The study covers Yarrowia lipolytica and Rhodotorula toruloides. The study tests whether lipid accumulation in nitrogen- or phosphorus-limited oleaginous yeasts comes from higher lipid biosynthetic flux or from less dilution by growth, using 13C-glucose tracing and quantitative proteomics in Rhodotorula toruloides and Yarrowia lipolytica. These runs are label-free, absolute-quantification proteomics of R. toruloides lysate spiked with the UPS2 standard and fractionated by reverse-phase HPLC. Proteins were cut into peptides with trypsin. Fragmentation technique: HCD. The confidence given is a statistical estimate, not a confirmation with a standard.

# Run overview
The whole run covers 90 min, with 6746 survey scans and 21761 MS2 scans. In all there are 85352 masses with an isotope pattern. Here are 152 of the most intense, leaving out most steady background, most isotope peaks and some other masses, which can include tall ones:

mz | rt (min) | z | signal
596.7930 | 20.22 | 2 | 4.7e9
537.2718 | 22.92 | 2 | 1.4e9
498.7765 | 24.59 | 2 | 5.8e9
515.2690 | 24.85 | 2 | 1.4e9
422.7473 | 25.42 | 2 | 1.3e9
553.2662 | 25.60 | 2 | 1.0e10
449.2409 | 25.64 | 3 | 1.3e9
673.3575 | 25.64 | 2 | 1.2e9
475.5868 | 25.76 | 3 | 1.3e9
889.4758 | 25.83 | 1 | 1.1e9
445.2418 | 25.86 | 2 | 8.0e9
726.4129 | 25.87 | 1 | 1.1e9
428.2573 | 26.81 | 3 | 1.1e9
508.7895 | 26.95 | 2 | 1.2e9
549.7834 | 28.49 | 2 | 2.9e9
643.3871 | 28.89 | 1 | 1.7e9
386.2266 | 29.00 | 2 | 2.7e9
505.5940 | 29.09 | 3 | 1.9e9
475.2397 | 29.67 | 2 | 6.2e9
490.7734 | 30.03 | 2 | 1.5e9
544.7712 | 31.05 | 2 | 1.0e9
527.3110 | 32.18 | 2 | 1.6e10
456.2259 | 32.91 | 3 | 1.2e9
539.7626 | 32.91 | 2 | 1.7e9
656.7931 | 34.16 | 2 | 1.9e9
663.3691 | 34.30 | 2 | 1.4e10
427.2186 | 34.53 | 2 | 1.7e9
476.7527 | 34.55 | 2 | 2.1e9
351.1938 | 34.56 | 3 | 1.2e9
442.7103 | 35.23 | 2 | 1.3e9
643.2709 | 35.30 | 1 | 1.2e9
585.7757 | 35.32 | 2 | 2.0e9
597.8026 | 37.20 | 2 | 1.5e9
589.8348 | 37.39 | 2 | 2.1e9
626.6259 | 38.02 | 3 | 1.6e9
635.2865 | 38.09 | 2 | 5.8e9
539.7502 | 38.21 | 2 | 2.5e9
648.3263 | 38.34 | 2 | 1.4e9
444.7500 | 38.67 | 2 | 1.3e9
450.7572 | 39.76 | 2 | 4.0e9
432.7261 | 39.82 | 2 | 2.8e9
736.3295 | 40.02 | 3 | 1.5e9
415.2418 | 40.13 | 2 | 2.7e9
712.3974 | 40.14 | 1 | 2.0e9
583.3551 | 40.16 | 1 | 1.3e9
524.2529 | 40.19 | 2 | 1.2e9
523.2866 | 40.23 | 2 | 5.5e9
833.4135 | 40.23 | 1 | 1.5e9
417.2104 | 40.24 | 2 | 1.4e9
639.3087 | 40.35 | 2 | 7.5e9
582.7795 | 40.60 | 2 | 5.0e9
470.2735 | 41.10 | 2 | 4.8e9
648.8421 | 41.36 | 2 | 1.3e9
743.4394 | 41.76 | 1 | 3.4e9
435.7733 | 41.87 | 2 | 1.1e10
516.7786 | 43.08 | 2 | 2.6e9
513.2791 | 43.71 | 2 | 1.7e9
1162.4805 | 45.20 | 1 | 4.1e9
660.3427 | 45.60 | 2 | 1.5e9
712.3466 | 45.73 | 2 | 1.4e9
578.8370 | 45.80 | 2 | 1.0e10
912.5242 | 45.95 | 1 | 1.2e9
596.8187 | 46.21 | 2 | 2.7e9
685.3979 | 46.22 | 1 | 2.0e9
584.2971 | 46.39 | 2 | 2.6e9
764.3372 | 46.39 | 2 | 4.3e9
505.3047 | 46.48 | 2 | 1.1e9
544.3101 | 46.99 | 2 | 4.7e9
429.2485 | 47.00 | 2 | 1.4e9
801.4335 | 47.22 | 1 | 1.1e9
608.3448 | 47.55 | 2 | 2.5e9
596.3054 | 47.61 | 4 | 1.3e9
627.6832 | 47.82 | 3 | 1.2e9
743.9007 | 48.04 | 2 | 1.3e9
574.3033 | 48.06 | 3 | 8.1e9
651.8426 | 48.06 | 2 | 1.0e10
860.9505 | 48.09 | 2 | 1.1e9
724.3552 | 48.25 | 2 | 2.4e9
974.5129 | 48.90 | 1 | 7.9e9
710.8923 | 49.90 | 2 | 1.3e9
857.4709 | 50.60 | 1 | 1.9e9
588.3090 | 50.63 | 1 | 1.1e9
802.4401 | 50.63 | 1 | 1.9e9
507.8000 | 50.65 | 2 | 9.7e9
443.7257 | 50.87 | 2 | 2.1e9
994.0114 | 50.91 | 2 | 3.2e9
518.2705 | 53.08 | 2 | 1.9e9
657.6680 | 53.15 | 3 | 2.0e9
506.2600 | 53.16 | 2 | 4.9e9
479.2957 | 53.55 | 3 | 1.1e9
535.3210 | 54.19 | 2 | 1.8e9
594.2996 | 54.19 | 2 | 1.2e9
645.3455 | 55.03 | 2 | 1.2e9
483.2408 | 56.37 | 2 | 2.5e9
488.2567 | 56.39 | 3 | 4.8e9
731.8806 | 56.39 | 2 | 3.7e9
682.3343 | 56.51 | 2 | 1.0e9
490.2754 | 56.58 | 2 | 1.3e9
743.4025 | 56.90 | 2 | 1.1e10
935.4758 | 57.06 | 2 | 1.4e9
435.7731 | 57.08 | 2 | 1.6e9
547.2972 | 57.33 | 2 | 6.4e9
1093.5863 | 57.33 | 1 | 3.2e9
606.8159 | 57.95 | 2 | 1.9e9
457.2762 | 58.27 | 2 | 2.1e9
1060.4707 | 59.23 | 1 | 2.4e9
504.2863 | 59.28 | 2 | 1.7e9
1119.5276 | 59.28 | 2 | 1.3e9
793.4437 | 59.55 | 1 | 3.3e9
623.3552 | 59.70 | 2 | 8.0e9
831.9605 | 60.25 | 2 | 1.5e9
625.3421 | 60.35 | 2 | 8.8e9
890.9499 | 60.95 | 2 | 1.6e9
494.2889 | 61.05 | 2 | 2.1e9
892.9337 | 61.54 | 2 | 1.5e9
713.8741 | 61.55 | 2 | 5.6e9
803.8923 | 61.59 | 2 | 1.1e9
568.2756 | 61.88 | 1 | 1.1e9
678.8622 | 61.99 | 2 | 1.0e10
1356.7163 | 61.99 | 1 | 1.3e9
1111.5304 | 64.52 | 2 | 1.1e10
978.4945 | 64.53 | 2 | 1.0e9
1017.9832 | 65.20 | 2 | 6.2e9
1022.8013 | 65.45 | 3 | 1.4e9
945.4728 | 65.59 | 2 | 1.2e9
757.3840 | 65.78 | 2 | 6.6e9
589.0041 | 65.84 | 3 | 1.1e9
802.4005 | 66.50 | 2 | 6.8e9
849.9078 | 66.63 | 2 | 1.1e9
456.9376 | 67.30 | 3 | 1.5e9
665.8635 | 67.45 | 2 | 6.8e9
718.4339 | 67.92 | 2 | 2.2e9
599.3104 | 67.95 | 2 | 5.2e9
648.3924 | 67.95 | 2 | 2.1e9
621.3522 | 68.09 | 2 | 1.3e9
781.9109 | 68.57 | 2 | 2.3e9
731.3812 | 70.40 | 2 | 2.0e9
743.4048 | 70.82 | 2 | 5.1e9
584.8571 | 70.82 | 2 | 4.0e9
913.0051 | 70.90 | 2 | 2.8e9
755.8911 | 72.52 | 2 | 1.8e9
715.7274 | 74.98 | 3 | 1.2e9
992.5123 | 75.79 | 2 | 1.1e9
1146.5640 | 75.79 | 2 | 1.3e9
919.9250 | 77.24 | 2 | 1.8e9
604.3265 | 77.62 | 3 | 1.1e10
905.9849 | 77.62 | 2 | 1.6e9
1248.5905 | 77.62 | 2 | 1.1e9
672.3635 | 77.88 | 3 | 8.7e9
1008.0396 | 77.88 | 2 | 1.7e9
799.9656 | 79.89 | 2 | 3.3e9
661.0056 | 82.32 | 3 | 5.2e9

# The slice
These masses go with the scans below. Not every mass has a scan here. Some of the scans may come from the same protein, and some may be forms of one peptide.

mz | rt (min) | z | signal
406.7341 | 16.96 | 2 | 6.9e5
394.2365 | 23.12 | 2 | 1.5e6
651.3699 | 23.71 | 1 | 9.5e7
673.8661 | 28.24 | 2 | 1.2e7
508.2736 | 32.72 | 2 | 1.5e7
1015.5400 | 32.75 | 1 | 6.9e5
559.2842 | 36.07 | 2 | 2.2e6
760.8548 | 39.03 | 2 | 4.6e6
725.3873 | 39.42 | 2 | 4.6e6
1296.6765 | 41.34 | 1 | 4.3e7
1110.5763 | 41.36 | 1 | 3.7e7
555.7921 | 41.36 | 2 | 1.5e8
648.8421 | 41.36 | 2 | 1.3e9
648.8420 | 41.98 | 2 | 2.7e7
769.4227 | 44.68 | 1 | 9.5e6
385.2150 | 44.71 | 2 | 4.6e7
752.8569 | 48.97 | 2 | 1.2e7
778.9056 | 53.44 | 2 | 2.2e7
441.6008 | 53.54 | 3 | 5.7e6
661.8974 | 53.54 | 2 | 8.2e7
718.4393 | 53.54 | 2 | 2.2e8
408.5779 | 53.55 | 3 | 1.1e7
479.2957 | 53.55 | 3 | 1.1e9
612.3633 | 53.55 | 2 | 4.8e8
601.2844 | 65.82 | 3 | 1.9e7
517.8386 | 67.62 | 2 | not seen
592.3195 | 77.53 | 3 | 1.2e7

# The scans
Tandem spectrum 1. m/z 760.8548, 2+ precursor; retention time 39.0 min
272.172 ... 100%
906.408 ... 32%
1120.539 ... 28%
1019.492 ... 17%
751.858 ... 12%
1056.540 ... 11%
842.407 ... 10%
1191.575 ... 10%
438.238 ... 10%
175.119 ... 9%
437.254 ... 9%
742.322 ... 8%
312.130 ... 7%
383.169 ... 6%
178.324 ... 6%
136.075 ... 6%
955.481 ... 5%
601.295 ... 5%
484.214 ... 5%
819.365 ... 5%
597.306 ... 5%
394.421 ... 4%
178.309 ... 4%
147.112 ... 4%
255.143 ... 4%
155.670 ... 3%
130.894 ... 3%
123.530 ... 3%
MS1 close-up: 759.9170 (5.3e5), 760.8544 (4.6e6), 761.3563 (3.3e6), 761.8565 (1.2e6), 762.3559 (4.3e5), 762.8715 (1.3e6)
Proposed sequence: AGGGSATLSM(+15.99)AYAGYK (99%)
What each peak is:
136.08 imm(Y)
147.11 y1
312.13 b5-H2O
383.17 b6-H2O
438.24 y4
484.21 b7-H2O
597.31 b8-H2O
601.30 y5
751.86 precursor-H2O^2
819.37 y7
842.41 y8-CH4SO
906.41 y8
1019.49 y9
1056.54 y10-CH4SO
1120.54 y10
1191.58 y11

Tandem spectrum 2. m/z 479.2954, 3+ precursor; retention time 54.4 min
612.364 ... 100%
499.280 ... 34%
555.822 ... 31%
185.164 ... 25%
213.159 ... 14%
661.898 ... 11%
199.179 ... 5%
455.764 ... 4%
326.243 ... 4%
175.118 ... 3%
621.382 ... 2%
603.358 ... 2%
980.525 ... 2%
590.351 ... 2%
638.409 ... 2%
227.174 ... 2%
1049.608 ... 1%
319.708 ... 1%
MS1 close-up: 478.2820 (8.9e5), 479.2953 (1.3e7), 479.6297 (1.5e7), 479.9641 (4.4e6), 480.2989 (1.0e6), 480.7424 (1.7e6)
Proposed sequence: LVLISGNTPPLRR (99%)
What each peak is:
175.12 y1
185.16 a2
199.18 int LI-CO
213.16 b2
227.17 int LI
319.71 y5^2
326.24 b3
455.76 y8^2
499.28 y9^2
555.82 y10^2
603.36 y11-H2O^2
612.36 y11^2
621.38 y5-NH3
638.41 y5
661.90 y12^2
980.53 y9-NH3

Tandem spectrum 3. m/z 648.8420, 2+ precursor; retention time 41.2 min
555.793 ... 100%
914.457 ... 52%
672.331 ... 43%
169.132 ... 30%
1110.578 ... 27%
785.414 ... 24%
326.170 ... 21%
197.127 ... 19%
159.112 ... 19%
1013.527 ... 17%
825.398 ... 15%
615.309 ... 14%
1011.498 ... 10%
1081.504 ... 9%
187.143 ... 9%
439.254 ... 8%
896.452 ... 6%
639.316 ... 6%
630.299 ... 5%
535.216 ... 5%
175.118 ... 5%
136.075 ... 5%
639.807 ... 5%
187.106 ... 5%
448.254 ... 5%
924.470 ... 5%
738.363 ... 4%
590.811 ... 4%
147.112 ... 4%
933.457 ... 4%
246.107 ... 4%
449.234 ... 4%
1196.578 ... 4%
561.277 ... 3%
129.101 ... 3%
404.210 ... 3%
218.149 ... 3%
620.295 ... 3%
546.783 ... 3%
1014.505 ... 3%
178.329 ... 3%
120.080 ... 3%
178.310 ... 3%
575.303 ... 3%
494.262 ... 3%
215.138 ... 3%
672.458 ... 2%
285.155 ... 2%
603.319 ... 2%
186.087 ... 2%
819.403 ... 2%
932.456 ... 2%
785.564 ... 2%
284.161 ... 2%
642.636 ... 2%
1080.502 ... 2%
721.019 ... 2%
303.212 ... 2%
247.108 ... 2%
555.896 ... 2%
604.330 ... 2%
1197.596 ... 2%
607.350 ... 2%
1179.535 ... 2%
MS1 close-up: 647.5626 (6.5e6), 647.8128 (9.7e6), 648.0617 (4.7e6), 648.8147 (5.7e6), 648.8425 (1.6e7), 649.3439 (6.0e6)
Proposed sequence: SVPVELGPNGAEK (99%)
What each peak is:
129.10 y1-H2O
147.11 y1
159.11 a2
169.13 int VP-CO
187.11 b2
197.13 int VP
284.16 b3
326.17 int PVE
404.21 y4
439.25 int PVEL
494.26 b5-H2O
546.78 y11-H2O^2
555.79 y11^2
607.35 b6-H2O
615.31 y6
672.33 y7
785.41 y8
896.45 y9-H2O
914.46 y9
1013.53 y10
1110.58 y11

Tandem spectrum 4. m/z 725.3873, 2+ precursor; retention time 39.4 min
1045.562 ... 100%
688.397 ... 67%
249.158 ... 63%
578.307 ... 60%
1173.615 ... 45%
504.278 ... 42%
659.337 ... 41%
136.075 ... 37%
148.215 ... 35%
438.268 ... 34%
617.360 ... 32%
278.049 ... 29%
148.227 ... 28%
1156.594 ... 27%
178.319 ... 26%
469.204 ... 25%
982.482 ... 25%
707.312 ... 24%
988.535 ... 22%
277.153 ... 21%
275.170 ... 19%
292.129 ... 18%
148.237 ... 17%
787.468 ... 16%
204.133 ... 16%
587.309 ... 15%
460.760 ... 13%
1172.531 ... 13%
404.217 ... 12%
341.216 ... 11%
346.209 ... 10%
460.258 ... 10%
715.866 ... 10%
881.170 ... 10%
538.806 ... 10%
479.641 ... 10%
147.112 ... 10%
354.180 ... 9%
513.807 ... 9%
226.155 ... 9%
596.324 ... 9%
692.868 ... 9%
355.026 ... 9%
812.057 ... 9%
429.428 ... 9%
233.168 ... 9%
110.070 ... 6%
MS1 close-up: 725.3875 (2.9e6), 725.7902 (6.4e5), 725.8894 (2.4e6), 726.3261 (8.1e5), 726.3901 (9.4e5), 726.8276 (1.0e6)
Proposed sequence: LYQGSNVALGTAAGK (99%)
What each peak is:
136.08 imm(Y)
147.11 y1
204.13 y2
249.16 a2
275.17 y3
277.15 b2
292.13 int YQ
341.22 int VALG
346.21 y4
504.28 y6
578.31 y13-H2O^2
587.31 y13^2
617.36 y7
688.40 y8
787.47 y9
988.54 y11
1045.56 y12
1156.59 y13-NH3
1173.62 y13

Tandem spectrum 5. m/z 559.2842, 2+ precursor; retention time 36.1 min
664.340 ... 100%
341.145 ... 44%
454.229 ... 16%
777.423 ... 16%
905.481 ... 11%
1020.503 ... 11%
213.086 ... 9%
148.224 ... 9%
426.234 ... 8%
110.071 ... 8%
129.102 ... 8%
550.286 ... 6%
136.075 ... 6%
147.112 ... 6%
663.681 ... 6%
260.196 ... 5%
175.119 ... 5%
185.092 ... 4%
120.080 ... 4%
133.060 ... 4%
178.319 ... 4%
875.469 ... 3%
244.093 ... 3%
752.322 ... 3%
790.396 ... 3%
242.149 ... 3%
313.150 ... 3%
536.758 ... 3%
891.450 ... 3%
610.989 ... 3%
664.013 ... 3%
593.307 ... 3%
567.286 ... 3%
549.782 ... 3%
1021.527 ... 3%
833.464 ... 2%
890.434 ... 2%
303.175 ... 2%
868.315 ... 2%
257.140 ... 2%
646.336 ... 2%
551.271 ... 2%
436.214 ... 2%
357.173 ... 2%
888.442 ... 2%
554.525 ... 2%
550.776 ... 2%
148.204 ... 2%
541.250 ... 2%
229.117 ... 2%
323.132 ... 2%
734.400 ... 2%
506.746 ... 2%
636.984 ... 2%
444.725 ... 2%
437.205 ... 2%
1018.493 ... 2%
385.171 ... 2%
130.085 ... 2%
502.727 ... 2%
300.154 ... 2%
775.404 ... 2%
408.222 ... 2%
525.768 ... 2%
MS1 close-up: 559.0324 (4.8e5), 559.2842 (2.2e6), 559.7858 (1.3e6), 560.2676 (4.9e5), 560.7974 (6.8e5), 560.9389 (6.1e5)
Proposed sequence: PDQLPTYGRA (99%)
What each peak is:
136.08 imm(Y)
185.09 a2
213.09 b2
242.15 int QL
244.09 int DQ
303.18 y3
313.15 a3
323.13 b3-H2O
341.15 b3
357.17 int DQL
426.23 a4
436.21 b4-H2O
437.21 b4-NH3
454.23 b4
550.78 precursor-NH3^2
567.29 y5
664.34 y6
777.42 y7
905.48 y8
1020.50 y9

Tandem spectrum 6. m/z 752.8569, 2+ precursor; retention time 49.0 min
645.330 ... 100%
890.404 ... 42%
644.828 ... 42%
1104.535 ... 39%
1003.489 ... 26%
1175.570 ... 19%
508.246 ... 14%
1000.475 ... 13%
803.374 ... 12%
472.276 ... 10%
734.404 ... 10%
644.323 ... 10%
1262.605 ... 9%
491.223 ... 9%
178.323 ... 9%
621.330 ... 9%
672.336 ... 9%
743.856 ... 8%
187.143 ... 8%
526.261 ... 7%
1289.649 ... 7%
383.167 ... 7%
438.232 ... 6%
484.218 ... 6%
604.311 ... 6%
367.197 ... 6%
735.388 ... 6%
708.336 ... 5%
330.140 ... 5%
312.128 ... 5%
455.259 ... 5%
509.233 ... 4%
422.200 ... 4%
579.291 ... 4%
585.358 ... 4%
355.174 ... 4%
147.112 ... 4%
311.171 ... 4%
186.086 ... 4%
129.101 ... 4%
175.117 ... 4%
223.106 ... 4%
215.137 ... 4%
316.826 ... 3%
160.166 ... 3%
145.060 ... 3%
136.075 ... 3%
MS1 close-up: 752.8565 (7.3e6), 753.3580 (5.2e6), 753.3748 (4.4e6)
Compared with scan 1, this peptide measures about 16.00 Da lighter. Recurring here: scan 1's y1 and y4. Moved by the same mass: that scan's y7 to 803.37, y8 to 890.40, y9 to 1003.49, y10 to 1104.54, y11 to 1175.57.
Proposed sequence: AGGGSATLSMAYAGYK (99%)
What each peak is:
129.10 y1-H2O
136.08 imm(Y)
145.06 int GS
147.11 y1
186.09 b3
187.14 int TL-CO
215.14 int TL
312.13 b5-H2O
330.14 b5
367.20 y3
383.17 b6-H2O
438.23 y4
484.22 b7-H2O
672.34 y6
708.34 y15-H2O^2
743.86 precursor-H2O^2
803.37 y7
890.40 y8
1003.49 y9
1104.54 y10
1175.57 y11
1262.61 y12

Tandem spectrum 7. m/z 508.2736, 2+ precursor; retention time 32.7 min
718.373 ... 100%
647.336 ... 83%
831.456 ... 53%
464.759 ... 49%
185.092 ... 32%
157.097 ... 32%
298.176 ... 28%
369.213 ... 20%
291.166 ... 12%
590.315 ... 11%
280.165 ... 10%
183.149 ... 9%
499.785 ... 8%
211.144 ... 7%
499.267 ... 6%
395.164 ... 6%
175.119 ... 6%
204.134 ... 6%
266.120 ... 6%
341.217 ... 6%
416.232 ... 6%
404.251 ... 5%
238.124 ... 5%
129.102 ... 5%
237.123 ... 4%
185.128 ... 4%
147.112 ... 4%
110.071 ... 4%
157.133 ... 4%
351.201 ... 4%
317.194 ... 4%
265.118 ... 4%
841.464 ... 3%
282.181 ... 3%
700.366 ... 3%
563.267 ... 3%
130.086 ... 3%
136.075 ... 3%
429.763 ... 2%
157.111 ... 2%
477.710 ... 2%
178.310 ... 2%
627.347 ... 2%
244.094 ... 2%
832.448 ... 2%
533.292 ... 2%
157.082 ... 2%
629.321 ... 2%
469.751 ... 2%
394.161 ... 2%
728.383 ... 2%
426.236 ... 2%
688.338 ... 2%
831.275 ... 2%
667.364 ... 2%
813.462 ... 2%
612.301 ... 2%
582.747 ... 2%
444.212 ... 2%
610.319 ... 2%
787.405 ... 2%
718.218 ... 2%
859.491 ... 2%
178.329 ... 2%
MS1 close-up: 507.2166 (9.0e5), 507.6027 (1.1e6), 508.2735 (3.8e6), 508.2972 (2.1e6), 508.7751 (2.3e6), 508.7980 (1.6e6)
Proposed sequence: SPLAGGELSGK (99%)
What each peak is:
129.10 y1-H2O
130.09 y1-NH3
147.11 y1
157.10 a2
157.13 int LA-CO
183.15 int PL-CO
185.09 b2
185.13 int LA
204.13 y2
211.14 int PL
244.09 int GGE
280.17 b3-H2O
282.18 int PLA
291.17 y3
298.18 b3
341.22 a4
351.20 b4-H2O
369.21 b4
404.25 y4
416.23 y9^2
426.24 b5
464.76 y10^2
499.27 precursor-H2O^2
533.29 y5
590.32 y6
612.30 b7
629.32 y7-H2O
647.34 y7
700.37 y8-H2O
718.37 y8
831.46 y9

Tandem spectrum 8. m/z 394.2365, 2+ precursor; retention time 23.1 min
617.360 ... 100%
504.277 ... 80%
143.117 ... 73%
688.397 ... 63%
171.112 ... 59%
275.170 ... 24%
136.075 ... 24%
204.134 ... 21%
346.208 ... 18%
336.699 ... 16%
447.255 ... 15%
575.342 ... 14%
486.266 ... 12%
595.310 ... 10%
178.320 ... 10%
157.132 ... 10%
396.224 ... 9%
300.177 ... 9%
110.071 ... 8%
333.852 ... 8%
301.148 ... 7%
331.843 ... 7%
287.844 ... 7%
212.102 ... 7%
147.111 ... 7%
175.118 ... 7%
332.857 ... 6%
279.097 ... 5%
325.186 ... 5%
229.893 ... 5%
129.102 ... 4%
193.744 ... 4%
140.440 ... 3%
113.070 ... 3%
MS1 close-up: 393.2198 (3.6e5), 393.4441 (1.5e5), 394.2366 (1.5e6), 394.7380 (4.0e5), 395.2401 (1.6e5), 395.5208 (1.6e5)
Against scan 4, the neutral mass is about 662.30 Da lighter. Recurring here: scan 4's y1, y2, y3, y4, y6, y7 and y8.
Proposed sequence: VALGTAAGK (99%)
What each peak is:
129.10 y1-H2O
143.12 a2
147.11 y1
171.11 b2
204.13 y2
275.17 y3
300.18 y7-H2O^2
301.15 int GTAA
346.21 y4
447.26 y5
486.27 y6-H2O
504.28 y6
617.36 y7
688.40 y8

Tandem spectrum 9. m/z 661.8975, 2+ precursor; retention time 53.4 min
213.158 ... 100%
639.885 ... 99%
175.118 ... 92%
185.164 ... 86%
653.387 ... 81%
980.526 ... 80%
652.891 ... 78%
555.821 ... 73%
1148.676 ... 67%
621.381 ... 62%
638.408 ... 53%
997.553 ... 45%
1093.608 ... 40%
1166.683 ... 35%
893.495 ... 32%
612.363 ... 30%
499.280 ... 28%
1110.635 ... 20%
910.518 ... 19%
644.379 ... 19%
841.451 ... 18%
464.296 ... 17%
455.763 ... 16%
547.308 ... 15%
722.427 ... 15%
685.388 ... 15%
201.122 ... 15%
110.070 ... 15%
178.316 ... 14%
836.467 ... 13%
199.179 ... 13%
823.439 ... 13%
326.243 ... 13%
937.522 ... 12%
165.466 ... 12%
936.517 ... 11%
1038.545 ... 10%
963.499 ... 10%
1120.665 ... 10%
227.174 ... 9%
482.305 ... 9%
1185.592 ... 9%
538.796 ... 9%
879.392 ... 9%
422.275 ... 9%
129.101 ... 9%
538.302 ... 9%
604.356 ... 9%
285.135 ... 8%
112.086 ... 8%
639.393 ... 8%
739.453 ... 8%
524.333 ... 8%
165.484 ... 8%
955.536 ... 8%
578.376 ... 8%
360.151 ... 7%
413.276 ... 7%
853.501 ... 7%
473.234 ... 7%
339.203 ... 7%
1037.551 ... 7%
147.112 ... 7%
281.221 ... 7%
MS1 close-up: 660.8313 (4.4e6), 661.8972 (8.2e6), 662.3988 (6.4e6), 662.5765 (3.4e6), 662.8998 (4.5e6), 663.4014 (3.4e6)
Compared with scan 2, the neutral mass is about 113.08 Da lighter. The two peak together, so the shorter may have broken off the longer in the ion source. Recurring here: scan 2's y1, y5, y8^2, y9^2, y10^2 and y11^2. Shifted by that mass: scan 2's b3 to 213.16 (b2 here).
Proposed sequence: VLISGNTPPLRR (99%)
What each peak is:
112.09 imm(R-NH3)
175.12 y1
185.16 a2
199.18 int LI-CO
201.12 int IS
213.16 b2
227.17 int LI
326.24 b3
360.15 int SGNT
413.28 b4
455.76 y8^2
464.30 int PPLR
499.28 y9^2
524.33 y4-NH3
547.31 y10-NH3^2
555.82 y10^2
612.36 y11^2
621.38 y5-NH3
638.41 y5
652.89 precursor-H2O^2
653.39 precursor-NH3^2
685.39 b7
722.43 y6-NH3
739.45 y6
836.47 y7-NH3
853.50 y7
893.50 y8-NH3
910.52 y8
980.53 y9-NH3
997.55 y9
1093.61 y10-NH3
1110.64 y10
1148.68 b11

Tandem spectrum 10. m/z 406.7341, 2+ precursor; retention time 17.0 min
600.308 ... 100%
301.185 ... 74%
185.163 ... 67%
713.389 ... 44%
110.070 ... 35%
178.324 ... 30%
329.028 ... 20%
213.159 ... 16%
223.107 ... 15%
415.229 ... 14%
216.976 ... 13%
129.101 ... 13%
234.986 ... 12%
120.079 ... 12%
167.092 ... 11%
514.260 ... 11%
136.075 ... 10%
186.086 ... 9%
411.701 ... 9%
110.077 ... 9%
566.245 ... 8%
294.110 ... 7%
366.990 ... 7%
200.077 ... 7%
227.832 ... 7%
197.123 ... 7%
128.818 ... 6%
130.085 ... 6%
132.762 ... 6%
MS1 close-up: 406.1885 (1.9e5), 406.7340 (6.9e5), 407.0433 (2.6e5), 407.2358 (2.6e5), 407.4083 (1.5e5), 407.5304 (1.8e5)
Proposed sequence: VLGQNPGK (99%)
What each peak is:
129.10 y1-H2O
130.09 y1-NH3
185.16 a2
186.09 int GQ
213.16 b2
301.19 y3
415.23 y4
600.31 y6
713.39 y7

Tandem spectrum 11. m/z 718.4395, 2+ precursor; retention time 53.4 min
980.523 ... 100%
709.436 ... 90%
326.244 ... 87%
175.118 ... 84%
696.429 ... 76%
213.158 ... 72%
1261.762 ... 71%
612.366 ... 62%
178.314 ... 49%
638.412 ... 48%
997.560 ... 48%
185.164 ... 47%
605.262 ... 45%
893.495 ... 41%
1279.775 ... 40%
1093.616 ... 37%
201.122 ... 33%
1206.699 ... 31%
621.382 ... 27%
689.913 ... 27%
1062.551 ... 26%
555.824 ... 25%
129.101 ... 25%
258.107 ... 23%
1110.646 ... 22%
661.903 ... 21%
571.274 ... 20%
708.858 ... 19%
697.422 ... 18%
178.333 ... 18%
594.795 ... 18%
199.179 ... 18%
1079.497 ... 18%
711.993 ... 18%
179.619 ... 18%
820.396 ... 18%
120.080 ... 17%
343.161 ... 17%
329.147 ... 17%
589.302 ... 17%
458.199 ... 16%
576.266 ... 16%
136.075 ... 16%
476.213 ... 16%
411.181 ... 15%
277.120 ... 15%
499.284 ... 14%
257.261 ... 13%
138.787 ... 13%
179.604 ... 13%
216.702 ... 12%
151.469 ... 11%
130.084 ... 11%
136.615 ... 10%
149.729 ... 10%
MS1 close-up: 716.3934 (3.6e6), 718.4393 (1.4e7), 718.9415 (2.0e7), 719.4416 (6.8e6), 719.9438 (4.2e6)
Same neutral mass as scan 2, in a different charge state. Recurring here: scan 2's b2, b3, y1, y5, y9^2, y10^2, y11^2 and y12^2.
Proposed sequence: LVLISGNTPPLRR (99%)
What each peak is:
175.12 y1
185.16 a2
201.12 int IS
213.16 b2
326.24 b3
499.28 y9^2
555.82 y10^2
612.37 y11^2
621.38 y5-NH3
638.41 y5
661.90 y12^2
697.42 b7
709.44 precursor-H2O^2
893.50 y8-NH3
980.52 y9-NH3
997.56 y9
1093.62 y10-NH3
1110.65 y10
1206.70 y11-NH3
1261.76 b12

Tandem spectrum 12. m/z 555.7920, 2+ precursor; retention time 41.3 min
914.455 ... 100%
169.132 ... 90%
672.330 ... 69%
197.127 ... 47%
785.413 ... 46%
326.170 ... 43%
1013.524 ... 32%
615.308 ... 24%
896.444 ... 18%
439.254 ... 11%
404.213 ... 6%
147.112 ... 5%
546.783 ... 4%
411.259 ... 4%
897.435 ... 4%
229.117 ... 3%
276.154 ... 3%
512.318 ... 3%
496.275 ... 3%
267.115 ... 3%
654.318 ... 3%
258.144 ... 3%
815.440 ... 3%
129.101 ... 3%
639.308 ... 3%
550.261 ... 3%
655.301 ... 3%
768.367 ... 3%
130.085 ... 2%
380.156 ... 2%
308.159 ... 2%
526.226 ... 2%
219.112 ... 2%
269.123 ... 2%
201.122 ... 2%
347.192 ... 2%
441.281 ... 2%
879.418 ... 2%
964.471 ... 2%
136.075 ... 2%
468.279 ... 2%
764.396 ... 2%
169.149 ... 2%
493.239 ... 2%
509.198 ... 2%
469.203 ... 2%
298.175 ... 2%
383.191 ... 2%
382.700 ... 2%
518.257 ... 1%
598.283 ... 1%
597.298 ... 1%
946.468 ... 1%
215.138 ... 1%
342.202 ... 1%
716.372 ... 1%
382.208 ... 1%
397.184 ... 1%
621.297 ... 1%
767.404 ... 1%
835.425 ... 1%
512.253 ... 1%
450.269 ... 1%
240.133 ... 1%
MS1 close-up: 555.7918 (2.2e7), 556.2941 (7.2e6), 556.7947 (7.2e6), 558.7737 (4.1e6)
Relative to scan 3, this peptide measures about 186.10 Da lighter. The two peak together, so the shorter may have broken off the longer in the ion source. The peaks in common include scan 3's y1, y4, y6, y7, y8, y9 and y10.
Proposed sequence: PVELGPNGAEK (99%)
What each peak is:
129.10 y1-H2O
130.09 y1-NH3
147.11 y1
169.13 a2
197.13 b2
201.12 int VE-CO
229.12 int VE
258.14 y2-H2O
269.12 int GPN
276.15 y2
298.18 a3
308.16 y6^2
326.17 b3
342.20 int VEL
347.19 y3
382.21 int LGPN
404.21 y4
411.26 a4
439.25 b4
468.28 a5
469.20 int PNGAE
496.28 b5
518.26 y5
546.78 precursor-H2O^2
597.30 y6-H2O
598.28 y6-NH3
615.31 y6
654.32 y7-H2O
655.30 y7-NH3
672.33 y7
764.40 b8
767.40 y8-H2O
785.41 y8
835.43 b9
896.44 y9-H2O
897.44 y9-NH3
914.46 y9
946.47 b10-H2O
964.47 b10
1013.52 y10

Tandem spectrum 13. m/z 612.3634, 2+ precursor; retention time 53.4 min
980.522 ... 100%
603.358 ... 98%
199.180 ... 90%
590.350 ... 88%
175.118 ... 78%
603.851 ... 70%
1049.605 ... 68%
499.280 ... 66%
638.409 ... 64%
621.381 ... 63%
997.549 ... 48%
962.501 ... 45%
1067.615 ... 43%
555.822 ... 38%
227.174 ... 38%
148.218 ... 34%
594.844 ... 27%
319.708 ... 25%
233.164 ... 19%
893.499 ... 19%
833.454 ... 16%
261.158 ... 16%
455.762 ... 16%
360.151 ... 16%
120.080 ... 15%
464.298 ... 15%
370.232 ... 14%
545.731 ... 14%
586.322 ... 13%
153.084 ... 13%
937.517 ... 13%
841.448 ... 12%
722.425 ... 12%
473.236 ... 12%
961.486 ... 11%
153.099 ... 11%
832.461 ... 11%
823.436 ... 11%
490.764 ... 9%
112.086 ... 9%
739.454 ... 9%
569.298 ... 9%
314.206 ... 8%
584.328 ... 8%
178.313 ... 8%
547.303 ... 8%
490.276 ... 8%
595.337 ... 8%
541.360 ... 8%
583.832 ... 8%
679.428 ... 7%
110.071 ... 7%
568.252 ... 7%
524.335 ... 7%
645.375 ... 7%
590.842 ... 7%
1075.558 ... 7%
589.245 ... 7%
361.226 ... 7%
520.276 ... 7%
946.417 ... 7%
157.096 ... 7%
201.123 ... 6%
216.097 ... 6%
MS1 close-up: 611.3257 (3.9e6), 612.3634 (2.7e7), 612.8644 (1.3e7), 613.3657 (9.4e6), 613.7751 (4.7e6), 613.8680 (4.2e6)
Relative to scan 9, this peptide measures about 99.07 Da lighter. The two peak together, so the shorter may have broken off the longer in the ion source. Shared peaks include that scan's y1, y5, y6, y8^2, y9, y9^2 and y10^2. Moved by the same mass: scan 9's b3 to 227.17 (b2 here), b4 to 314.21 (b3 here), b7 to 586.32 (b6 here), b11 to 1049.61 (b10 here).
Proposed sequence: LISGNTPPLRR (99%)
What each peak is:
112.09 imm(R-NH3)
175.12 y1
199.18 a2
201.12 int IS
216.10 int NT
227.17 b2
314.21 b3
319.71 y5^2
360.15 int SGNT
361.23 y6-H2O^2
370.23 y6^2
455.76 y8^2
464.30 int PPLR
490.28 y9-H2O^2
490.76 y9-NH3^2
499.28 y9^2
524.34 y4-NH3
541.36 y4
547.30 y10-NH3^2
555.82 y10^2
569.30 b6-NH3
586.32 b6
603.36 precursor-H2O^2
603.85 precursor-NH3^2
621.38 y5-NH3
638.41 y5
722.43 y6-NH3
739.45 y6
893.50 b9
980.52 y9-NH3
997.55 y9
1049.61 b10

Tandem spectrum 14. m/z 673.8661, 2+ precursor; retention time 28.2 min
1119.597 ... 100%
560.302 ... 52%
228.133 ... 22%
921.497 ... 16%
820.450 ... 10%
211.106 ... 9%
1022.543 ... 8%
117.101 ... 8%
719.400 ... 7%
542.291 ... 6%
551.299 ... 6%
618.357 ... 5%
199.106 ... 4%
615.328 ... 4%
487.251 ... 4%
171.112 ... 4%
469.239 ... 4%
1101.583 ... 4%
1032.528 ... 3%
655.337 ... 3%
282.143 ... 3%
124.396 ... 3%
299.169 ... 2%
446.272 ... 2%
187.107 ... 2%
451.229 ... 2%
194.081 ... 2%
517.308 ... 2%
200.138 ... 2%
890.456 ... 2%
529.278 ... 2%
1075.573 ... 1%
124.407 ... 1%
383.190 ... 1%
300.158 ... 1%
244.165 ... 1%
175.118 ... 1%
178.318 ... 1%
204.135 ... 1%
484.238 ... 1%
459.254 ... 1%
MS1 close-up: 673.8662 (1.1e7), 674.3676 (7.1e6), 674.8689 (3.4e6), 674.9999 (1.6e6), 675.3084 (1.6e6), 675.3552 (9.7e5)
Proposed sequence: VQPTTTTTAGTIR (99%)
What each peak is:
171.11 int PT-CO
175.12 y1
199.11 int PT
200.14 a2
211.11 b2-NH3
228.13 b2
446.27 y4
517.31 y5
551.30 y11-H2O^2
560.30 y11^2
615.33 y12-H2O^2
618.36 y6
719.40 y7
820.45 y8
921.50 y9
1022.54 y10
1101.58 y11-H2O
1119.60 y11

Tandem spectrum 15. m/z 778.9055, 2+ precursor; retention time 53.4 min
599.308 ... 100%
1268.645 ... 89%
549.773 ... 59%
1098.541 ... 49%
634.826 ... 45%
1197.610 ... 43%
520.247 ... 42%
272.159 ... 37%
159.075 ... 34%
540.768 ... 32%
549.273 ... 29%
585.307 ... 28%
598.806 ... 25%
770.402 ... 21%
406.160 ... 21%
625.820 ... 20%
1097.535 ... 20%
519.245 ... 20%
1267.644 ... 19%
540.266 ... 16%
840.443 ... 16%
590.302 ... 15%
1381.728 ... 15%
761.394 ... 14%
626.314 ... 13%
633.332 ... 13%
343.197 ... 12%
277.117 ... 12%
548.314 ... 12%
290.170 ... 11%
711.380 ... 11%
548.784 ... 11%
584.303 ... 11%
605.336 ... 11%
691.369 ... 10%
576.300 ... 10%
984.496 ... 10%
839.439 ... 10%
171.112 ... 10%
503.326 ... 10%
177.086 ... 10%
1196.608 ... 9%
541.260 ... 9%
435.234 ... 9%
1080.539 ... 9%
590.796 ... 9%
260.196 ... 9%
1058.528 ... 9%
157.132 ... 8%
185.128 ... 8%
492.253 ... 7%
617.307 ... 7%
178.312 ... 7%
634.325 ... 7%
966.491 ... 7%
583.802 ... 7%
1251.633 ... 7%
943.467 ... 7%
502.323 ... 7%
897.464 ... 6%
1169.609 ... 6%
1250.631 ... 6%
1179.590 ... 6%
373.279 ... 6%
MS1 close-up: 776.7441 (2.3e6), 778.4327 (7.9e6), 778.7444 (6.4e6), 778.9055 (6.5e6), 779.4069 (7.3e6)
Proposed sequence: TPVHLYQGSNVALGT (99%)
What each peak is:
159.08 y2-H2O
171.11 a2
177.09 y2
272.16 y3-H2O
290.17 y3
343.20 y4-H2O
435.23 b4
492.25 b9^2
540.27 b10-H2O^2
548.31 b5
549.27 b10^2
598.81 b11^2
625.82 b12-NH3^2
634.33 b12^2
711.38 b6
770.40 precursor-NH3^2
839.44 b7
1097.54 b10
1179.59 b11-NH3
1196.61 b11
1250.63 b12-NH3
1251.63 b12-NH3 iso1
1267.64 b12

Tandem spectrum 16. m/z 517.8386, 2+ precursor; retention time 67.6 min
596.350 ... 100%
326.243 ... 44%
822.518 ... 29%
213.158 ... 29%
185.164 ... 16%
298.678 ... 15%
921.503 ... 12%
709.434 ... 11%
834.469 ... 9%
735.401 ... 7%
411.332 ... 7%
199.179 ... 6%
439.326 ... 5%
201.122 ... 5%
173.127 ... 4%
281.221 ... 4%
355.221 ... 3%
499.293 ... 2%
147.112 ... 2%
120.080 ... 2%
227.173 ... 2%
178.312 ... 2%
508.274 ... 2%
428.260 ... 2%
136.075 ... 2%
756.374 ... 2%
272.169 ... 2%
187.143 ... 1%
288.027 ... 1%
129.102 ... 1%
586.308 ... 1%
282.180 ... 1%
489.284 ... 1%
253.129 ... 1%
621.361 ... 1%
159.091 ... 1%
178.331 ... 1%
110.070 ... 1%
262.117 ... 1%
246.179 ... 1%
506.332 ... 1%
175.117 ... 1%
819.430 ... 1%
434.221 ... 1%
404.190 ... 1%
Proposed sequence: IVIIPAGVPR (80%) / LVLIPAGVPR (15%)
What each peak is (first sequence):
175.12 y1
185.16 a2
199.18 int II-CO
213.16 b2
227.17 int II
272.17 y2
282.18 int IPA
298.68 y6^2
326.24 b3
355.22 y7^2
411.33 a4
428.26 y4
439.33 b4
499.29 y5
596.35 y6
709.43 y7
822.52 y8

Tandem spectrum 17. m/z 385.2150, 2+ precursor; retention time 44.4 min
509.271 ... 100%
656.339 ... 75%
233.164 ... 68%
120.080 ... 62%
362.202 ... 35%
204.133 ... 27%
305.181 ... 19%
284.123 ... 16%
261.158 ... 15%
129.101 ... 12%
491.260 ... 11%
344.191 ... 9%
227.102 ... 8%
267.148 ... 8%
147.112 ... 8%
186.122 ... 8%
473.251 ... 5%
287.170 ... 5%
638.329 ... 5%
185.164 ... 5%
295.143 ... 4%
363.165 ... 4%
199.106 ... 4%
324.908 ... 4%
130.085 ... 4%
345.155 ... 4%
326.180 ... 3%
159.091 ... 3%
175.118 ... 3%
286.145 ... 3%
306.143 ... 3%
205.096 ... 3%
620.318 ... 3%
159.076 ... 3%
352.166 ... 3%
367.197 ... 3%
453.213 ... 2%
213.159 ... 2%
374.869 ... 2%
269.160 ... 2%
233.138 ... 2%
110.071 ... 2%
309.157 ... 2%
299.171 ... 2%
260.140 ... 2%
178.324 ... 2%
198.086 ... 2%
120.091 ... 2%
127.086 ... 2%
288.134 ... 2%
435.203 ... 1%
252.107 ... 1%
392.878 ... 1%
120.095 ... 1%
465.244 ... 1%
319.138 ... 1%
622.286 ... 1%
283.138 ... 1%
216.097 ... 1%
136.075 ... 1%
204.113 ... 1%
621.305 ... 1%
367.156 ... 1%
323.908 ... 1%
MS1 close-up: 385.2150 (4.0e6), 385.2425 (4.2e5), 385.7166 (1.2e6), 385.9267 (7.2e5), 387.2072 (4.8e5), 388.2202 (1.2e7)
Proposed sequence: IFFGTGK (99%)
What each peak is:
120.08 imm(F)
129.10 y1-H2O
130.09 y1-NH3
147.11 y1
159.08 int GT
186.12 y2-H2O
198.09 int GTG-H2O
204.13 y2
205.10 int FG
216.10 int GTG
233.16 a2
261.16 b2
267.15 int FF-CO
287.17 y3-H2O
288.13 int FGT-H2O
295.14 int FF
305.18 y3
306.14 int FGT
344.19 y4-H2O
352.17 int FFG
362.20 y4
363.17 int FGTG
453.21 int FFGT
465.24 b4
491.26 y5-H2O
509.27 y5
638.33 y6-H2O
656.34 y6

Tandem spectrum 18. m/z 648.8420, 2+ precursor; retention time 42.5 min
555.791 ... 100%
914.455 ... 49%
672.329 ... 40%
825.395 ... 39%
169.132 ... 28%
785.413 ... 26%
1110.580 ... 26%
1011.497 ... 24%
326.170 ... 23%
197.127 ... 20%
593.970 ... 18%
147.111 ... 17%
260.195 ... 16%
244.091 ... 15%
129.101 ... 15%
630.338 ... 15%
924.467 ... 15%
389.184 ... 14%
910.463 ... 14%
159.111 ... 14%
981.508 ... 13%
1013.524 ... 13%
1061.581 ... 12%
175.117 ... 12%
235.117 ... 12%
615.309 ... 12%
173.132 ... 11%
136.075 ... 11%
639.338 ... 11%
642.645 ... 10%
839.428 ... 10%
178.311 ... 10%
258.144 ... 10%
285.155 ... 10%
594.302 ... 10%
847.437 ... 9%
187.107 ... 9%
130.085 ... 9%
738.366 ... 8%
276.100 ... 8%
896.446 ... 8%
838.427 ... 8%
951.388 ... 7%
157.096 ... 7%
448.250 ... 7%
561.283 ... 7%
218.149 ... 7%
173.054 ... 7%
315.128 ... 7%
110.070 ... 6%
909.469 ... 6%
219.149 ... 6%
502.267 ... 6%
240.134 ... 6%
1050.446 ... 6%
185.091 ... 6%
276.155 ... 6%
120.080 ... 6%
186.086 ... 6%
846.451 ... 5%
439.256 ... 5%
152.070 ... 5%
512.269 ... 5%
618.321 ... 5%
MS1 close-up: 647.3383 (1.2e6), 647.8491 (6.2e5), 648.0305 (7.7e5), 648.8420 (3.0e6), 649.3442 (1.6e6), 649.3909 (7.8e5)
The same precursor as scan 3. The peaks in common include scan 3's y1, y6, y7, y8, y9, y10, y11 and y11^2.
Proposed sequence: SVPVELGPNGAEK (99%)
What each peak is:
129.10 y1-H2O
130.09 y1-NH3
147.11 y1
159.11 a2
187.11 b2
258.14 y2-H2O
276.16 y2
326.17 int PVE
439.26 int PVEL
512.27 b5
555.79 y11^2
615.31 y6
672.33 y7
785.41 y8
896.45 y9-H2O
914.46 y9
1013.52 y10
1110.58 y11

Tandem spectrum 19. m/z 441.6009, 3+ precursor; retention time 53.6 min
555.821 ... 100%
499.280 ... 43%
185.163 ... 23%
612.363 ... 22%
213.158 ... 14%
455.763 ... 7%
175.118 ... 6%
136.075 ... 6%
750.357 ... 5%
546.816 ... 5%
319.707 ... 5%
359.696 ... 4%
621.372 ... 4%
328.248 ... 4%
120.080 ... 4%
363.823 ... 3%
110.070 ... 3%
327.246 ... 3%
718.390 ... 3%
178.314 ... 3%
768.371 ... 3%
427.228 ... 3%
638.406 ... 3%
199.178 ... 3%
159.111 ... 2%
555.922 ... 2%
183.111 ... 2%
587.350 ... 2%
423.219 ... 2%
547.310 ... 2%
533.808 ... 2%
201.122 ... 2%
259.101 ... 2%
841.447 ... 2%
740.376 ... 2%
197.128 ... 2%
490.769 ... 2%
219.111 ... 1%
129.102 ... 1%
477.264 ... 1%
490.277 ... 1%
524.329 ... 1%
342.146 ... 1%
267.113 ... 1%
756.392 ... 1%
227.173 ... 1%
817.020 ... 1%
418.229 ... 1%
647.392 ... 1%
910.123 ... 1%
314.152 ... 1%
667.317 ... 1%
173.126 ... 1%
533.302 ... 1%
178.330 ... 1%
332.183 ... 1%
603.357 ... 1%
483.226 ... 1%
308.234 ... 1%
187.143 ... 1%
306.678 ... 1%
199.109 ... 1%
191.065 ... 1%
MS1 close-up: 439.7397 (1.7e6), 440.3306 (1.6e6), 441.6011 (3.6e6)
Same neutral mass as scan 9, in a different charge state and at about the same time. Recurring here: scan 9's b2, y1, y5, y8^2, y9^2, y10^2 and y11^2.
Proposed sequence: VLISGNTPPLRR (99%)
What each peak is:
173.13 int IS-CO
175.12 y1
183.11 int IS-H2O
185.16 a2
199.18 int LI-CO
201.12 int IS
213.16 b2
227.17 int LI
259.10 int SGN
308.23 b3-H2O
319.71 y5^2
455.76 y8^2
490.28 y9-H2O^2
490.77 y9-NH3^2
499.28 y9^2
524.33 y4-NH3
546.82 y10-H2O^2
547.31 y10-NH3^2
555.82 y10^2
603.36 y11-H2O^2
612.36 y11^2
638.41 y5

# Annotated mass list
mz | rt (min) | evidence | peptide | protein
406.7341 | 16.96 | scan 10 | VLGQNPGK | Beta-lactamase-like protein (A0A0K3CGX1)
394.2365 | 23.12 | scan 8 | VALGTAAGK | 60S ribosomal protein L30 (A0A2T0AHU8)
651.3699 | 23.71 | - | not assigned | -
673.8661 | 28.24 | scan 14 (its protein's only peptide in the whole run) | VQPTTTTTAGTIR | SH3 domain-containing protein (A0A2T0AIM1) (rests on one peptide)
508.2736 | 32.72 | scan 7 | SPLAGGELSGK | BY PROTMAP: gi|342320513|gb|EGU12453.1| Voltage-gated potassium channel beta-2 subunit [Rhodotorula glutinis ATCC 204091] (A0A0K3CL50)
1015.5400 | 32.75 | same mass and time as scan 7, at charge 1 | SPLAGGELSGK | BY PROTMAP: gi|342320513|gb|EGU12453.1| Voltage-gated potassium channel beta-2 subunit [Rhodotorula glutinis ATCC 204091] (A0A0K3CL50)
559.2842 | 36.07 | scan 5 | PDQLPTYGRA | BY PROTMAP: gi|342320513|gb|EGU12453.1| Voltage-gated potassium channel beta-2 subunit [Rhodotorula glutinis ATCC 204091] (A0A0K3CL50)
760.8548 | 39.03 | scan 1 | AGGGSATLSM(+15.99)AYAGYK | malate dehydrogenase (A0A2S9ZZA5)
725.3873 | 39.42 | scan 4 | LYQGSNVALGTAAGK | 60S ribosomal protein L30 (A0A2T0AHU8)
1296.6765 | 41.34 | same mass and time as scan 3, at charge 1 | SVPVELGPNGAEK | malate dehydrogenase (A0A2S9ZZA5)
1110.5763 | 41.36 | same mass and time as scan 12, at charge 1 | PVELGPNGAEK | malate dehydrogenase (A0A2S9ZZA5)
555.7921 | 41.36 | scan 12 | PVELGPNGAEK | malate dehydrogenase (A0A2S9ZZA5)
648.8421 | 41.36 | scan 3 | SVPVELGPNGAEK | malate dehydrogenase (A0A2S9ZZA5)
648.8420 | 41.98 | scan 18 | SVPVELGPNGAEK | malate dehydrogenase (A0A2S9ZZA5)
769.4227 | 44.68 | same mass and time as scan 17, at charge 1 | IFFGTGK | BY PROTMAP: gi|342320513|gb|EGU12453.1| Voltage-gated potassium channel beta-2 subunit [Rhodotorula glutinis ATCC 204091] (A0A0K3CL50)
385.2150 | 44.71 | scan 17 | IFFGTGK | BY PROTMAP: gi|342320513|gb|EGU12453.1| Voltage-gated potassium channel beta-2 subunit [Rhodotorula glutinis ATCC 204091] (A0A0K3CL50)
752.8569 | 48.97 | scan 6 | AGGGSATLSMAYAGYK | malate dehydrogenase (A0A2S9ZZA5)
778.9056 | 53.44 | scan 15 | TPVHLYQGSNVALGT | 60S ribosomal protein L30 (A0A2T0AHU8)
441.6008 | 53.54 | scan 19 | VLISGNTPPLRR | 60S ribosomal protein L30 (A0A2T0AHU8)
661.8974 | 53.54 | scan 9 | VLISGNTPPLRR | 60S ribosomal protein L30 (A0A2T0AHU8)
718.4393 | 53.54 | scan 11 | LVLISGNTPPLRR | 60S ribosomal protein L30 (A0A2T0AHU8)
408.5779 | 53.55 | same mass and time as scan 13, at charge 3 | LISGNTPPLRR | 60S ribosomal protein L30 (A0A2T0AHU8)
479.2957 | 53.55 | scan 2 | LVLISGNTPPLRR | 60S ribosomal protein L30 (A0A2T0AHU8)
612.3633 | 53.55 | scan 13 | LISGNTPPLRR | 60S ribosomal protein L30 (A0A2T0AHU8)
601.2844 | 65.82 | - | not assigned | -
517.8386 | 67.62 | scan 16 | IVIIPAGVPR (I or L uncertain) | malate dehydrogenase (A0A2S9ZZA5)
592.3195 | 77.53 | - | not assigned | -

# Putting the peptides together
- Scans 1, 3, 6, 12, 16 and 18: 4 peptides of malate dehydrogenase (AAT19DRAFT_10614, A0A2S9ZZA5). These scans cover residues 78-87, 231-246 and 288-300 of its 338 residues.
- Scans 2, 4, 8, 9, 11, 13, 15 and 19: 6 peptides of 60S ribosomal protein L30 (AAT19DRAFT_8647, A0A2T0AHU8). These scans cover residues 238-250 and 262-280 of its 302 residues.
- Scans 5, 7 and 17: 3 peptides of BY PROTMAP: gi|342320513|gb|EGU12453.1| Voltage-gated potassium channel beta-2 subunit [Rhodotorula glutinis ATCC 204091] (FGENESH: predicted gene_7.172, A0A0K3CL50). These scans cover residues 194-200, 321-331 and 438-447 of its 447 residues.